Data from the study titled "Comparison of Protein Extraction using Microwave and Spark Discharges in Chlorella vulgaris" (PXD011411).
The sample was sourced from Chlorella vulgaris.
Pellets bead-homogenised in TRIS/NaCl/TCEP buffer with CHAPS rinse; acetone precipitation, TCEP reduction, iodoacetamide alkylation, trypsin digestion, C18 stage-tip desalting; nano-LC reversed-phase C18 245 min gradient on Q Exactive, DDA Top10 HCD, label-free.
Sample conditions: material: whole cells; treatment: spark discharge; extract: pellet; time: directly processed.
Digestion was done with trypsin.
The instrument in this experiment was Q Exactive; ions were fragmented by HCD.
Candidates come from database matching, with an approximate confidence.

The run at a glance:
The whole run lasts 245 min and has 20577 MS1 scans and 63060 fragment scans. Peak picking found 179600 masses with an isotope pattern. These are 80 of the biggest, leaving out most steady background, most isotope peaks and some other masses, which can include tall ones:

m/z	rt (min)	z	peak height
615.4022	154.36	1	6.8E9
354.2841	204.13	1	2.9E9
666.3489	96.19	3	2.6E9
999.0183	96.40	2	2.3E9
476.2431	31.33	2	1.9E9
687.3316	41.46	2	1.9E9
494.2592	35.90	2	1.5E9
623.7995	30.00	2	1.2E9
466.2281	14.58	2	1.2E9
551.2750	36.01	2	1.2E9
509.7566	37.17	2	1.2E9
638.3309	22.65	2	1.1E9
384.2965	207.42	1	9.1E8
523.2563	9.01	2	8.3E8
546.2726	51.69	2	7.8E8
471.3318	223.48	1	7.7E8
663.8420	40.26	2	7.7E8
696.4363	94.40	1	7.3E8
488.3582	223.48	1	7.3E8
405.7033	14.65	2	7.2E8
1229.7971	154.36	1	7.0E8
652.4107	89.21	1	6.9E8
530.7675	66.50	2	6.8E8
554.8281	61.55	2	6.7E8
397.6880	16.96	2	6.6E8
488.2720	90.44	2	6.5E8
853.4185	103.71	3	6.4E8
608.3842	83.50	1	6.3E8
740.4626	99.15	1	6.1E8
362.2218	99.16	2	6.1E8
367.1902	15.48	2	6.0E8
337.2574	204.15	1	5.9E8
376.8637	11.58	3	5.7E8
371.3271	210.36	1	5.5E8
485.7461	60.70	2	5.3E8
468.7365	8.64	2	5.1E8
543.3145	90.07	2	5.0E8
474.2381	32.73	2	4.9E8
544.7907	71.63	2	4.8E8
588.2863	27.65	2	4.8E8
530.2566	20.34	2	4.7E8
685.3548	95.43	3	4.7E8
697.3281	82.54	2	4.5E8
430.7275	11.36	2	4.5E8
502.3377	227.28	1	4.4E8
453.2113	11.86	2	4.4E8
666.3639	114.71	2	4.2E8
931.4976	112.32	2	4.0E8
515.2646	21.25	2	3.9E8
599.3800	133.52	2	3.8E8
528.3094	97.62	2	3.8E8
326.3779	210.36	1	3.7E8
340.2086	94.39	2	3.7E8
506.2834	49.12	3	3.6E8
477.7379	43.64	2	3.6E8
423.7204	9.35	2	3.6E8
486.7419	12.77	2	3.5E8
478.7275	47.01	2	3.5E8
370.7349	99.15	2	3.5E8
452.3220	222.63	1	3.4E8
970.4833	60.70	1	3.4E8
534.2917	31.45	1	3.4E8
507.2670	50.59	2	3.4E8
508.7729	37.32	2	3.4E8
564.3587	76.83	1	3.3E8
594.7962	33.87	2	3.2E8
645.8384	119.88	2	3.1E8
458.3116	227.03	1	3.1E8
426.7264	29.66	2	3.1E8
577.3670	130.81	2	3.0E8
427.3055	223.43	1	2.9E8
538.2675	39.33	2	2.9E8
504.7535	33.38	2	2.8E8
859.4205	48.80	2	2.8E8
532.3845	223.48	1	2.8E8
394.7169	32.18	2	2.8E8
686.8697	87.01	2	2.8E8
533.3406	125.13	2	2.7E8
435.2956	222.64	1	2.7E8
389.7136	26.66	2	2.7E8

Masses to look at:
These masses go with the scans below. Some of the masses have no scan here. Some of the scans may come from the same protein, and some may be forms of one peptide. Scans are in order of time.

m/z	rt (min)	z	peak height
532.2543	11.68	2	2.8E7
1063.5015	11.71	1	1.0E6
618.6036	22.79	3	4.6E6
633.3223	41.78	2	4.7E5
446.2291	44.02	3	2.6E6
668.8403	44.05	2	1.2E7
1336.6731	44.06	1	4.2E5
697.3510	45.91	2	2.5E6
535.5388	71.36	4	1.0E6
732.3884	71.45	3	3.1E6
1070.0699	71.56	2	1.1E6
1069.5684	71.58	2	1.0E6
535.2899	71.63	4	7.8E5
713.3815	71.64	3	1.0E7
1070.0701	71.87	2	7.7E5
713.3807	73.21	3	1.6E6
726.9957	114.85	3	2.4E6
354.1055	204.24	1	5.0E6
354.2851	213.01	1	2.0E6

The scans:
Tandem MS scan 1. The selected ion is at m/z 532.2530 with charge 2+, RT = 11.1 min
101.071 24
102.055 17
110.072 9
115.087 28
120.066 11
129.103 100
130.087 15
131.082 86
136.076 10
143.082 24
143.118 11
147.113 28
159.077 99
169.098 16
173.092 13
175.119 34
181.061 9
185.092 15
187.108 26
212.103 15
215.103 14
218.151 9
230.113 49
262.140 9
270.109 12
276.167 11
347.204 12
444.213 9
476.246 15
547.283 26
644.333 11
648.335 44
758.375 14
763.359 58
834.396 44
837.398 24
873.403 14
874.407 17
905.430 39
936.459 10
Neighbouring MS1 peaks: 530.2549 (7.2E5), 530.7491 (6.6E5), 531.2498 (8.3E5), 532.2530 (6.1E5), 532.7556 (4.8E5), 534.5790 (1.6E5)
Identified fragments:
ion	m/z
b2	159.077
a2	131.082
y7	763.359
b3	230.113
y6	648.335
y8	834.396
y9	905.430
y1	175.119
internal-AA-CO	115.087
y5	547.283
internal-AA	143.082
imm(E)	102.055
b3-H2O	212.103
y4	476.246
internal-TA	173.092
y3	347.204
y2	276.167
y9-H2O++	444.213
Top candidate: SAAADTAEATR
How sure: 0.99
Could also be: none

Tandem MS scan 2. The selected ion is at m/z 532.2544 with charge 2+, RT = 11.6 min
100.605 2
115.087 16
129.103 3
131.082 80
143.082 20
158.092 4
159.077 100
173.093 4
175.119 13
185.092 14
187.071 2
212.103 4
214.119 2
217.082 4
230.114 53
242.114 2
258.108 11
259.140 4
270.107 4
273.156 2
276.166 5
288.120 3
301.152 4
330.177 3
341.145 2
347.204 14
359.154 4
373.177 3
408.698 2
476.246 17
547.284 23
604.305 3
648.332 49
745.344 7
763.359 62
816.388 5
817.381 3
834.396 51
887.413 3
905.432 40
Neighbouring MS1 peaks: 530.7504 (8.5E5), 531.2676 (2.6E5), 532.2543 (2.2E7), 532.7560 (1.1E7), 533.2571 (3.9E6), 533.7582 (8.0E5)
The same precursor as scan 1. The peaks in common include scan 1's y2, y3, y4, y5, y6, y7, y8 and y9.
Identified fragments:
ion	m/z
b2	159.077
a2	131.082
y7	763.359
b3	230.114
y8	834.396
y6	648.332
y9	905.432
y5	547.284
internal-AA	143.082
y4	476.246
internal-AA-CO	115.087
y3	347.204
y1	175.119
internal-AAD	258.108
y7-H2O	745.344
y8-H2O	816.388
y2	276.166
b4	301.152
internal-ADT-H2O	270.107
internal-DT	217.082
internal-TA	173.093
y2-NH3	259.140
internal-AADT	359.154
y1-NH3	158.092
b3-H2O	212.103
y7-H2O++	373.177
internal-ADT	288.120
y3-NH3	330.177
internal-AD	187.071
a4	273.156
internal-AAA	214.119
y8-H2O++	408.698
Top candidate: SAAADTAEATR
How sure: 0.99
Could also be: none

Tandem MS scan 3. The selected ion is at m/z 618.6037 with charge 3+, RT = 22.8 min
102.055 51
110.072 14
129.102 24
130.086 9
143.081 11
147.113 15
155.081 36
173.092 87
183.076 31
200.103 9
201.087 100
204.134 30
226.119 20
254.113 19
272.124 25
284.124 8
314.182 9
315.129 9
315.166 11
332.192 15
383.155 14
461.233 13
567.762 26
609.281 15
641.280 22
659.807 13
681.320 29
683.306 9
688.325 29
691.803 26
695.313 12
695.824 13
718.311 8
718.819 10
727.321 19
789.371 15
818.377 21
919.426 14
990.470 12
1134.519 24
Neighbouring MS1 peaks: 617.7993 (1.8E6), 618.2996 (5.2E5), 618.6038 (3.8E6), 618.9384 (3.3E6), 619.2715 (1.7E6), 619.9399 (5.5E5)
Identified fragments:
ion	m/z
b2	201.087
a2	173.092
a1	102.055
b2-H2O	183.076
y2	204.134
y6	681.320
y13++	691.803
y11++	567.762
b3	272.124
y11	1134.519
y1-H2O	129.102
y12++	641.280
y7	818.377
y14++	727.321
b3-H2O	254.113
y3	332.192
y1	147.113
y12-CH4SO++	609.281
b4-H2O	383.155
imm(H)	110.072
y8	919.426
y13-CH4SO++	659.807
y4	461.233
y9	990.470
y3-NH3	315.166
internal-AA	143.081
y14-H2O++ isotope	718.819
y1-NH3	130.086
y3-H2O	314.182
internal-EQG	315.129
y14-H2O++	718.311
Top candidate: EAAEATM(+15.99)GSATHGYEQGK
How sure: 0.99
Could also be: none

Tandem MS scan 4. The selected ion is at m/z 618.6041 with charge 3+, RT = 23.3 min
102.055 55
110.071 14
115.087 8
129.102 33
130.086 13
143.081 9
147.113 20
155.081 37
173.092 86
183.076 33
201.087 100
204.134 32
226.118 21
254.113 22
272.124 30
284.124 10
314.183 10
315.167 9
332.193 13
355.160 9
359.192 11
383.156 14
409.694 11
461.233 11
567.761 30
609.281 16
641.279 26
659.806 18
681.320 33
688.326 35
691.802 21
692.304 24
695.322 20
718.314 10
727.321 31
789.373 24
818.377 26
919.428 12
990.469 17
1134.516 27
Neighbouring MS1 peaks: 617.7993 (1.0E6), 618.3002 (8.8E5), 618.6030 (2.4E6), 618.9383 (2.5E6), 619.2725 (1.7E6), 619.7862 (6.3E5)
The same precursor as scan 3. The peaks in common include scan 3's y7, y8, y9, y11, y11++, y12++, y13++ and y14++.
Identified fragments:
ion	m/z
b2	201.087
a2	173.092
a1	102.055
y1-H2O	129.102
y6	681.320
b2-H2O	183.076
y2	204.134
y14++	727.321
b3	272.124
y11++	567.761
y11	1134.516
y7	818.377
y12++	641.279
y13++ isotope	692.304
b3-H2O	254.113
y13++	691.802
y1	147.113
y14-CH4SO++	695.322
y13-CH4SO++	659.806
y9	990.469
y12-CH4SO++	609.281
imm(H)	110.071
b4-H2O	383.156
y1-NH3	130.086
y3	332.193
y8	919.428
y4	461.233
y7++	409.694
y3-H2O	314.183
y14-H2O++	718.314
y3-NH3	315.167
internal-AA	143.081
internal-AA-CO	115.087
Top candidate: EAAEATM(+15.99)GSATHGYEQGK
How sure: 0.99
Could also be: none

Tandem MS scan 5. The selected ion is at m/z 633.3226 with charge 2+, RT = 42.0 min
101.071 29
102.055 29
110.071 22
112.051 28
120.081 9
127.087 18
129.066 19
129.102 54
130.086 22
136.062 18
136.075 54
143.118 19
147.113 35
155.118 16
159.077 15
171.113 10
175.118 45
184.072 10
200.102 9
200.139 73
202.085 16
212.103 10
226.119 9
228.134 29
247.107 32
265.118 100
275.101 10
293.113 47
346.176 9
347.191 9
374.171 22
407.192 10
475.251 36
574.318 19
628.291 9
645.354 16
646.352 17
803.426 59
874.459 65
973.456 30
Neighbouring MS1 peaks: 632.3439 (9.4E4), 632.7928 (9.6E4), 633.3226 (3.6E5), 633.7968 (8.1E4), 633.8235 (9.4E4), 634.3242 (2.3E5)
Identified fragments:
ion	m/z
a2	265.118
y10	874.459
y9	803.426
y1-H2O	129.102
imm(Y)	136.075
b2	293.113
y5	475.251
y1	147.113
internal-AG-CO	101.071
internal-VAG	228.134
a1	102.055
b3-H2O	374.171
y1-NH3	130.086
internal-AG	129.066
y6	574.318
internal-VA-CO	143.118
y7	645.354
internal-GT	159.077
b2-H2O	275.101
internal-VA	171.113
internal-GAA	200.102
y3	347.191
Top candidate: EYVAGTAVGAAEK
How sure: 0.99
Could also be: none

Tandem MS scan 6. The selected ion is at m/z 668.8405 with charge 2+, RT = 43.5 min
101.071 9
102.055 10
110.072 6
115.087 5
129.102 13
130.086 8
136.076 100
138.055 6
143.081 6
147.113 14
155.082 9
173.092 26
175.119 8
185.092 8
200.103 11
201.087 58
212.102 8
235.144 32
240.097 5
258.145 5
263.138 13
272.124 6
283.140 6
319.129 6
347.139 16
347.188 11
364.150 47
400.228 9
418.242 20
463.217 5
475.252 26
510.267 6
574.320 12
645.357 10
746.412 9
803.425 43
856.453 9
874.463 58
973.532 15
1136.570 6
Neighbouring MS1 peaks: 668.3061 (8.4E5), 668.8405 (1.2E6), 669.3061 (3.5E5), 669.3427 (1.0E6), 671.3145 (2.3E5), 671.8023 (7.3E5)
Relative to scan 5, the neutral mass is about 71.04 Da heavier. Shared peaks include scan 5's y1, y5, y6, y7, y9 and y10. Moved by the same mass: that scan's b2 to 364.150 (b3 here).
Identified fragments:
ion	m/z
imm(Y)	136.076
y10	874.463
b2	201.087
b3	364.150
y9	803.425
internal-YV-CO	235.144
a2	173.092
y5	475.252
y11	973.532
y1	147.113
y1-H2O	129.102
internal-YV	263.138
y6	574.320
internal-GAA	200.103
y7	645.357
imm(E)	102.055
y10-H2O	856.453
y1-NH3	130.086
internal-AAE	272.124
internal-AA	143.081
b4	463.217
internal-AA-CO	115.087
y2-H2O	258.145
Top candidate: AEYVAGTAVGAAEK
How sure: 0.99
Could also be: none

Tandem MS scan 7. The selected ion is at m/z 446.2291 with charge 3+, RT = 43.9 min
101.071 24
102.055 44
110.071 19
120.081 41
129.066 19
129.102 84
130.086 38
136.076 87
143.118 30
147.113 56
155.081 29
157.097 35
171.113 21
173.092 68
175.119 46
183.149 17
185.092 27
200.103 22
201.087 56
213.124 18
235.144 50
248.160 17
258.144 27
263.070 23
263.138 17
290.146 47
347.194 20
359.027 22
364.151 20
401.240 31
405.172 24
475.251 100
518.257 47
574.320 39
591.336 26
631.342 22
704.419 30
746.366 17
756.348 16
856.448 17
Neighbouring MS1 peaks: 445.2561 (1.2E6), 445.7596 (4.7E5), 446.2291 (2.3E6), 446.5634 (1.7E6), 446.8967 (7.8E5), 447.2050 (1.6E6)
The same neutral mass as scan 6, at another charge and at about the same time. The peaks in common include scan 6's b2, b3, y1, y5 and y6.
Identified fragments:
ion	m/z
y5	475.251
imm(Y)	136.076
y1-H2O	129.102
a2	173.092
y1	147.113
b2	201.087
imm(E)	102.055
y6	574.320
y1-NH3	130.086
y2-H2O	258.144
internal-GAA	200.103
y3	347.194
b3	364.151
y10-H2O	856.448
Top candidate: AEYVAGTAVGAAEK
How sure: 0.90
Could also be: none

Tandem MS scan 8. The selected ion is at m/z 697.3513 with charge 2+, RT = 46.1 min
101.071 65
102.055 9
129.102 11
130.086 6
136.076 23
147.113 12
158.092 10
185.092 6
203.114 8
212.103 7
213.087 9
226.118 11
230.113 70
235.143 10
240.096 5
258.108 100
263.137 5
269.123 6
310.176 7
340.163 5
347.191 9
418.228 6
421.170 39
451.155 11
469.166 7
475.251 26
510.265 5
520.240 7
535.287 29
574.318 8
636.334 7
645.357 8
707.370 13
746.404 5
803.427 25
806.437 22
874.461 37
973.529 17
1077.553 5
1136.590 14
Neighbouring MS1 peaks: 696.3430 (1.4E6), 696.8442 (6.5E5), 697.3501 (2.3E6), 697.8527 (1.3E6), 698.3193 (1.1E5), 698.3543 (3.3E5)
Compared with scan 6, this peptide measures about 57.02 Da heavier. The peaks in common include that scan's y1, y5, y6, y7, y9, y10 and y11. Moved by the same mass: that scan's b2 to 258.108, b3 to 421.170, b4 to 520.240.
Identified fragments:
ion	m/z
b2	258.108
a2	230.113
a1	101.071
b3	421.170
y10	874.461
y5	475.251
y9	803.427
imm(Y)	136.076
y11	973.529
y12	1136.590
y1	147.113
y1-H2O	129.102
internal-YV-CO	235.143
imm(E)	102.055
y3	347.191
y6	574.318
y7	645.357
b4	520.240
y4	418.228
y1-NH3	130.086
b2-H2O	240.096
internal-YV	263.137
y8	746.404
Top candidate: (+57.02)-AEYVAGTAVGAAEK
How sure: 0.60
Could also be: AE(+57.02)YVAGTAVGAAEK, 0.10
The fragments leave the site open.

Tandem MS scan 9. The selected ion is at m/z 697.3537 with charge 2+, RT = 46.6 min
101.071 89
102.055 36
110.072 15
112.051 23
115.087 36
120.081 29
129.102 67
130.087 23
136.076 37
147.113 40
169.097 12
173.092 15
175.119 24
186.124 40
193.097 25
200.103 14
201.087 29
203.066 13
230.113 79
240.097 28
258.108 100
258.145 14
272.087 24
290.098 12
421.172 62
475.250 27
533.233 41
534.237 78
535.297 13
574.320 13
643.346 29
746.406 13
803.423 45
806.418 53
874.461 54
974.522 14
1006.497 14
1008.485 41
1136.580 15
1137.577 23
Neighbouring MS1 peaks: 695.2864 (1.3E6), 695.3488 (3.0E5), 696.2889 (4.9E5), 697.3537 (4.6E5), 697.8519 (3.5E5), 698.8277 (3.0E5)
Relative to scan 6, this peptide measures about 57.03 Da heavier. Recurring here: that scan's y1, y5, y6, y9 and y10. Shifted by that mass: scan 6's b2 to 258.108, b3 to 421.172.
Identified fragments:
ion	m/z
b2	258.108
a1	101.071
a2	230.113
y1-H2O	129.102
b3	421.172
y10	874.461
y9	803.423
y1	147.113
imm(Y)	136.076
imm(E)	102.055
internal-AE	201.087
b2-H2O	240.097
y5	475.250
y1-NH3	130.087
internal-TA	173.092
internal-GAA	200.103
y2-H2O	258.145
y6	574.320
y8	746.406
Top candidate: (+57.02)-AEYVAGTAVGAAEK
How sure: 0.65
Could also be: AE(+57.02)YVAGTAVGAAEK, 0.10
The fragments leave the site open.

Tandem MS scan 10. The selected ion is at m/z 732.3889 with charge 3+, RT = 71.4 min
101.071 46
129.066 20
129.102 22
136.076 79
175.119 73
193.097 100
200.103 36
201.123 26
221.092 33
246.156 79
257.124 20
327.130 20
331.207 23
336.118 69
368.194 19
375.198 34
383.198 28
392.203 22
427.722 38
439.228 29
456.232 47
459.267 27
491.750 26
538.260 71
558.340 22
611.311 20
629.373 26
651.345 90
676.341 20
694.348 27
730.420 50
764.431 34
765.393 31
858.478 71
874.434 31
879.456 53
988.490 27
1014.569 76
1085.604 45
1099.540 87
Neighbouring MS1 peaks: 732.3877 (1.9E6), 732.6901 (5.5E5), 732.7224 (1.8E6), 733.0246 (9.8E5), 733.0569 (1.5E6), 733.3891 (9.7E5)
Identified fragments:
ion	m/z
y10	1014.569
y1	175.119
y8	858.478
y7	730.420
a1	101.071
y11	1085.604
internal-AAG	200.103
b9-H2O	765.393
b5	439.228
b8-H2O	694.348
y4	459.267
y6	629.373
y3	331.207
y5	558.340
b7	611.311
internal-GAQ	257.124
b1	129.066
b4	368.194
Top candidate: (+57.02)-APAAAATTAAGAQAGVQTAVQGVR
How sure: 0.45
Could also be: none

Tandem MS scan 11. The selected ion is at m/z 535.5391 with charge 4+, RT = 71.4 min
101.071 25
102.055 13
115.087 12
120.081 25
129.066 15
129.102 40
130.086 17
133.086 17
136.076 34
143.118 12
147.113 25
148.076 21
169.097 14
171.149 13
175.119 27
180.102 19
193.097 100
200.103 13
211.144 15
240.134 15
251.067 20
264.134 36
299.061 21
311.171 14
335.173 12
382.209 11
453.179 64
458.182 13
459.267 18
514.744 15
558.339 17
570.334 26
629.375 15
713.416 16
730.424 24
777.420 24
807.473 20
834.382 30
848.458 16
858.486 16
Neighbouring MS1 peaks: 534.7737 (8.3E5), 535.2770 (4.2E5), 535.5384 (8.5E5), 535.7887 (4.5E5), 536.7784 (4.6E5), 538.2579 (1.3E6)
Identified fragments:
ion	m/z
y1	175.119
imm(Q)	101.071
y7	730.424
y4	459.267
y5	558.339
y8	858.486
y6	629.375
b3	240.134
b4	311.171
b2	169.097
b5	382.209
Top candidate: APAAAATTAAGAQAGVQTAVQGVR with an M+1 precursor
How sure: 0.90
Could also be: none

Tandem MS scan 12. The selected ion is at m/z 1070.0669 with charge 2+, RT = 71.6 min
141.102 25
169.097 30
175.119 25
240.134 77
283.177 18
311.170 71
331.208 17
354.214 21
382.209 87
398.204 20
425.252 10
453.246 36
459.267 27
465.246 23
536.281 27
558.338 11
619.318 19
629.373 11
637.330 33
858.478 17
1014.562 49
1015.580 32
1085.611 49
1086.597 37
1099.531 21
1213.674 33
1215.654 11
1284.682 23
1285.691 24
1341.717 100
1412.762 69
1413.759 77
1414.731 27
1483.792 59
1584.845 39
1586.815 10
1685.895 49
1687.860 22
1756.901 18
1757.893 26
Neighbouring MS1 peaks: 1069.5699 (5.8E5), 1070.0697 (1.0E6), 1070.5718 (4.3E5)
Identified fragments:
ion	m/z
y14	1341.717
b5	382.209
y15 isotope	1413.759
b3	240.134
b4	311.170
y15	1412.762
y16	1483.792
y10	1014.562
y11	1085.611
y18	1685.895
y17	1584.845
b6	453.246
b8-H2O	637.330
y12	1213.674
b2	169.097
y4	459.267
b7-H2O	536.281
y19 isotope	1757.893
a2	141.102
y1	175.119
y13 isotope	1285.691
y13	1284.682
a5	354.214
y19	1756.901
a4	283.177
y8	858.478
y3	331.208
y6	629.373
y5	558.338
a6	425.252
Top candidate: APAAAATTAAGAQAGVQTAVQGVR with an M+1 precursor
How sure: 0.99
Could also be: none

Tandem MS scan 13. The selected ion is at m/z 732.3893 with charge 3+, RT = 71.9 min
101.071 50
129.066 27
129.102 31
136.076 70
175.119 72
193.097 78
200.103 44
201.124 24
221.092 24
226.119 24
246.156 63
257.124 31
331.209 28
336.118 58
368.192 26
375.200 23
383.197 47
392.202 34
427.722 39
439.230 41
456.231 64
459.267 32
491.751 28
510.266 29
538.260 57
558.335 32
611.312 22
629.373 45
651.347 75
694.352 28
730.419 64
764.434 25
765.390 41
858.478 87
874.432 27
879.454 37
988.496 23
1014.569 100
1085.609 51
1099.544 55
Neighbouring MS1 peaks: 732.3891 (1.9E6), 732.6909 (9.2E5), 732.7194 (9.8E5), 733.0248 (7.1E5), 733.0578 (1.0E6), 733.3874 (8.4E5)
Identified fragments:
ion	m/z
y10	1014.569
y8	858.478
y1	175.119
y7	730.419
y11	1085.609
a1	101.071
y6	629.373
internal-AQ	200.103
b9-H2O	765.390
b5	439.230
y4	459.267
y5	558.335
internal-GAQ	257.124
b6	510.266
b8-H2O	694.352
y3	331.209
b1	129.066
b4	368.192
b2	226.119
b7	611.312
Top candidate: (+57.02)-APAAAATTAAGAQAGVQTAVQGVR
How sure: 0.70
Could also be: none

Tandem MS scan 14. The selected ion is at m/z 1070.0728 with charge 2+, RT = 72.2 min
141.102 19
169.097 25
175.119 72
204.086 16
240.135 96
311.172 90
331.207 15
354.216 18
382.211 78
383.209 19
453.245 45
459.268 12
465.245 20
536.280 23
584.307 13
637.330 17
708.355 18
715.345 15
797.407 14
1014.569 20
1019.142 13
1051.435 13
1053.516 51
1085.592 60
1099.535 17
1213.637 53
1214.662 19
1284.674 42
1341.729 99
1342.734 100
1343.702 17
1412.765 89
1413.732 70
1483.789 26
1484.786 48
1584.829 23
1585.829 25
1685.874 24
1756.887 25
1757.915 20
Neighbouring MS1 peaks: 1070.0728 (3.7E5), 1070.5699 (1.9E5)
Identified fragments:
ion	m/z
y14 isotope	1342.734
y14	1341.729
b3	240.135
b4	311.172
y15	1412.765
b5	382.211
y1	175.119
y11	1085.592
b13	1053.516
y16 isotope	1484.786
b6	453.245
y16	1483.789
y17 isotope	1585.829
b2	169.097
y18	1685.874
y17	1584.829
b7-H2O	536.280
y10	1014.569
a2	141.102
b9-H2O	708.355
a5	354.216
b8-H2O	637.330
y3	331.207
b10	797.407
y4	459.268
Top candidate: APAAAATTAAGAQAGVQTAVQGVR with an M+1 precursor
How sure: 0.98
Could also be: none

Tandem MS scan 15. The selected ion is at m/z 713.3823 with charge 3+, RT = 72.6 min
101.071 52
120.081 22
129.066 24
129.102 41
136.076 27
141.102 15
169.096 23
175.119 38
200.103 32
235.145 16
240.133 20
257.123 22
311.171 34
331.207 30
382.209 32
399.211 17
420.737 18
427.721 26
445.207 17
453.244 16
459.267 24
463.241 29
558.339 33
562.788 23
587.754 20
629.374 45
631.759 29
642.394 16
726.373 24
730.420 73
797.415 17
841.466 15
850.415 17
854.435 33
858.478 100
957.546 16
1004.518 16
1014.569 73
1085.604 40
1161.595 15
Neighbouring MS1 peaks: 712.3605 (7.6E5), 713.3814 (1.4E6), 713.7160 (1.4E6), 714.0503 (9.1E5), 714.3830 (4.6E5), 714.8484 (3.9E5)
Identified fragments:
ion	m/z
y8	858.478
y10	1014.569
y7	730.420
imm(Q)	101.071
y6	629.374
y11	1085.604
y1	175.119
b4	311.171
y5	558.339
b11	854.435
b5	382.209
internal-AQ	200.103
y3	331.207
internal-AG	129.066
b9	726.373
y4	459.267
b2	169.096
internal-GAQ	257.123
b3	240.133
y8-H2O++	420.737
b10	797.415
y9	957.546
b6	453.244
a2	141.102
Top candidate: APAAAATTAAGAQAGVQTAVQGVR
How sure: 0.98
Could also be: none

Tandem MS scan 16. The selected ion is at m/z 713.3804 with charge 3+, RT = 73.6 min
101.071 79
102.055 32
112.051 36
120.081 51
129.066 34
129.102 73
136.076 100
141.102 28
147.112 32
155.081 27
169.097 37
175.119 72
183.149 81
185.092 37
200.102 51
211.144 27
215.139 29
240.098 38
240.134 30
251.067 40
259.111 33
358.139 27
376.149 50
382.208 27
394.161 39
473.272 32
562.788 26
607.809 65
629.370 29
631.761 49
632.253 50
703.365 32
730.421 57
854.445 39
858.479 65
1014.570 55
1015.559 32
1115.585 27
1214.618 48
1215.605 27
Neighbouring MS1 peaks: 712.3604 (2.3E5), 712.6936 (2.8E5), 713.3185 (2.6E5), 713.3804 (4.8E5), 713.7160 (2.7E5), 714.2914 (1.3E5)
The same precursor as scan 15. The peaks in common include that scan's b2, b3, b5, y1, y6, y7, y8 and y10.
Identified fragments:
ion	m/z
imm(Q)	101.071
y1	175.119
y8	858.479
y7	730.421
y10	1014.570
internal-AAG	200.102
b2	169.097
b3	240.134
y6	629.370
a2	141.102
b5	382.208
Top candidate: APAAAATTAAGAQAGVQTAVQGVR
How sure: 0.90
Could also be: none

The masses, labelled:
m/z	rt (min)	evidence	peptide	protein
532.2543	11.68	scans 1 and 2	SAAADTAEATR	Uncharacterized protein (A0A9D4TGZ0)
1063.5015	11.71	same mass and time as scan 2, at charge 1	SAAADTAEATR	Uncharacterized protein (A0A9D4TGZ0)
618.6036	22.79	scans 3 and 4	EAAEATM(+15.99)GSATHGYEQGK	Uncharacterized protein (A0A9D4TGZ0)
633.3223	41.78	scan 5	EYVAGTAVGAAEK	Uncharacterized protein (A0A9D4TGZ0)
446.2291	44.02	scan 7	AEYVAGTAVGAAEK	Uncharacterized protein (A0A9D4TGZ0)
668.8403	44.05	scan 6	AEYVAGTAVGAAEK	Uncharacterized protein (A0A9D4TGZ0)
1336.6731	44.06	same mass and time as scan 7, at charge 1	AEYVAGTAVGAAEK	Uncharacterized protein (A0A9D4TGZ0)
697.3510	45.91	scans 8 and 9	(+57.02)-AEYVAGTAVGAAEK (uncertain)	Uncharacterized protein (A0A9D4TGZ0), if the peptide is right
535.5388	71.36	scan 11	APAAAATTAAGAQAGVQTAVQGVR with an M+1 precursor	Uncharacterized protein (A0A9D4TGZ0)
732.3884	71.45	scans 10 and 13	(+57.02)-APAAAATTAAGAQAGVQTAVQGVR (uncertain)	Uncharacterized protein (A0A9D4TGZ0), if the peptide is right
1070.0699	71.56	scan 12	APAAAATTAAGAQAGVQTAVQGVR with an M+1 precursor	Uncharacterized protein (A0A9D4TGZ0)
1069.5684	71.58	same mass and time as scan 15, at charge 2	APAAAATTAAGAQAGVQTAVQGVR	Uncharacterized protein (A0A9D4TGZ0)
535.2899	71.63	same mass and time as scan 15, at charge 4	APAAAATTAAGAQAGVQTAVQGVR	Uncharacterized protein (A0A9D4TGZ0)
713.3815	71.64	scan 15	APAAAATTAAGAQAGVQTAVQGVR	Uncharacterized protein (A0A9D4TGZ0)
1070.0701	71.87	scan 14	APAAAATTAAGAQAGVQTAVQGVR with an M+1 precursor	Uncharacterized protein (A0A9D4TGZ0)
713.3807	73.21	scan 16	APAAAATTAAGAQAGVQTAVQGVR	Uncharacterized protein (A0A9D4TGZ0)
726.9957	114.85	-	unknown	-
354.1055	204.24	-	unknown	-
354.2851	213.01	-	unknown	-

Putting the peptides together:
- Scans 1, 2, 3, 4, 5, 6, 7, 11, 12, 14, 15 and 16: 5 peptides of Uncharacterized protein (D9Q98_008985, A0A9D4TGZ0). These scans cover residues 558-624 of its 864 residues. Scans 8, 9, 10 and 13 may belong here too.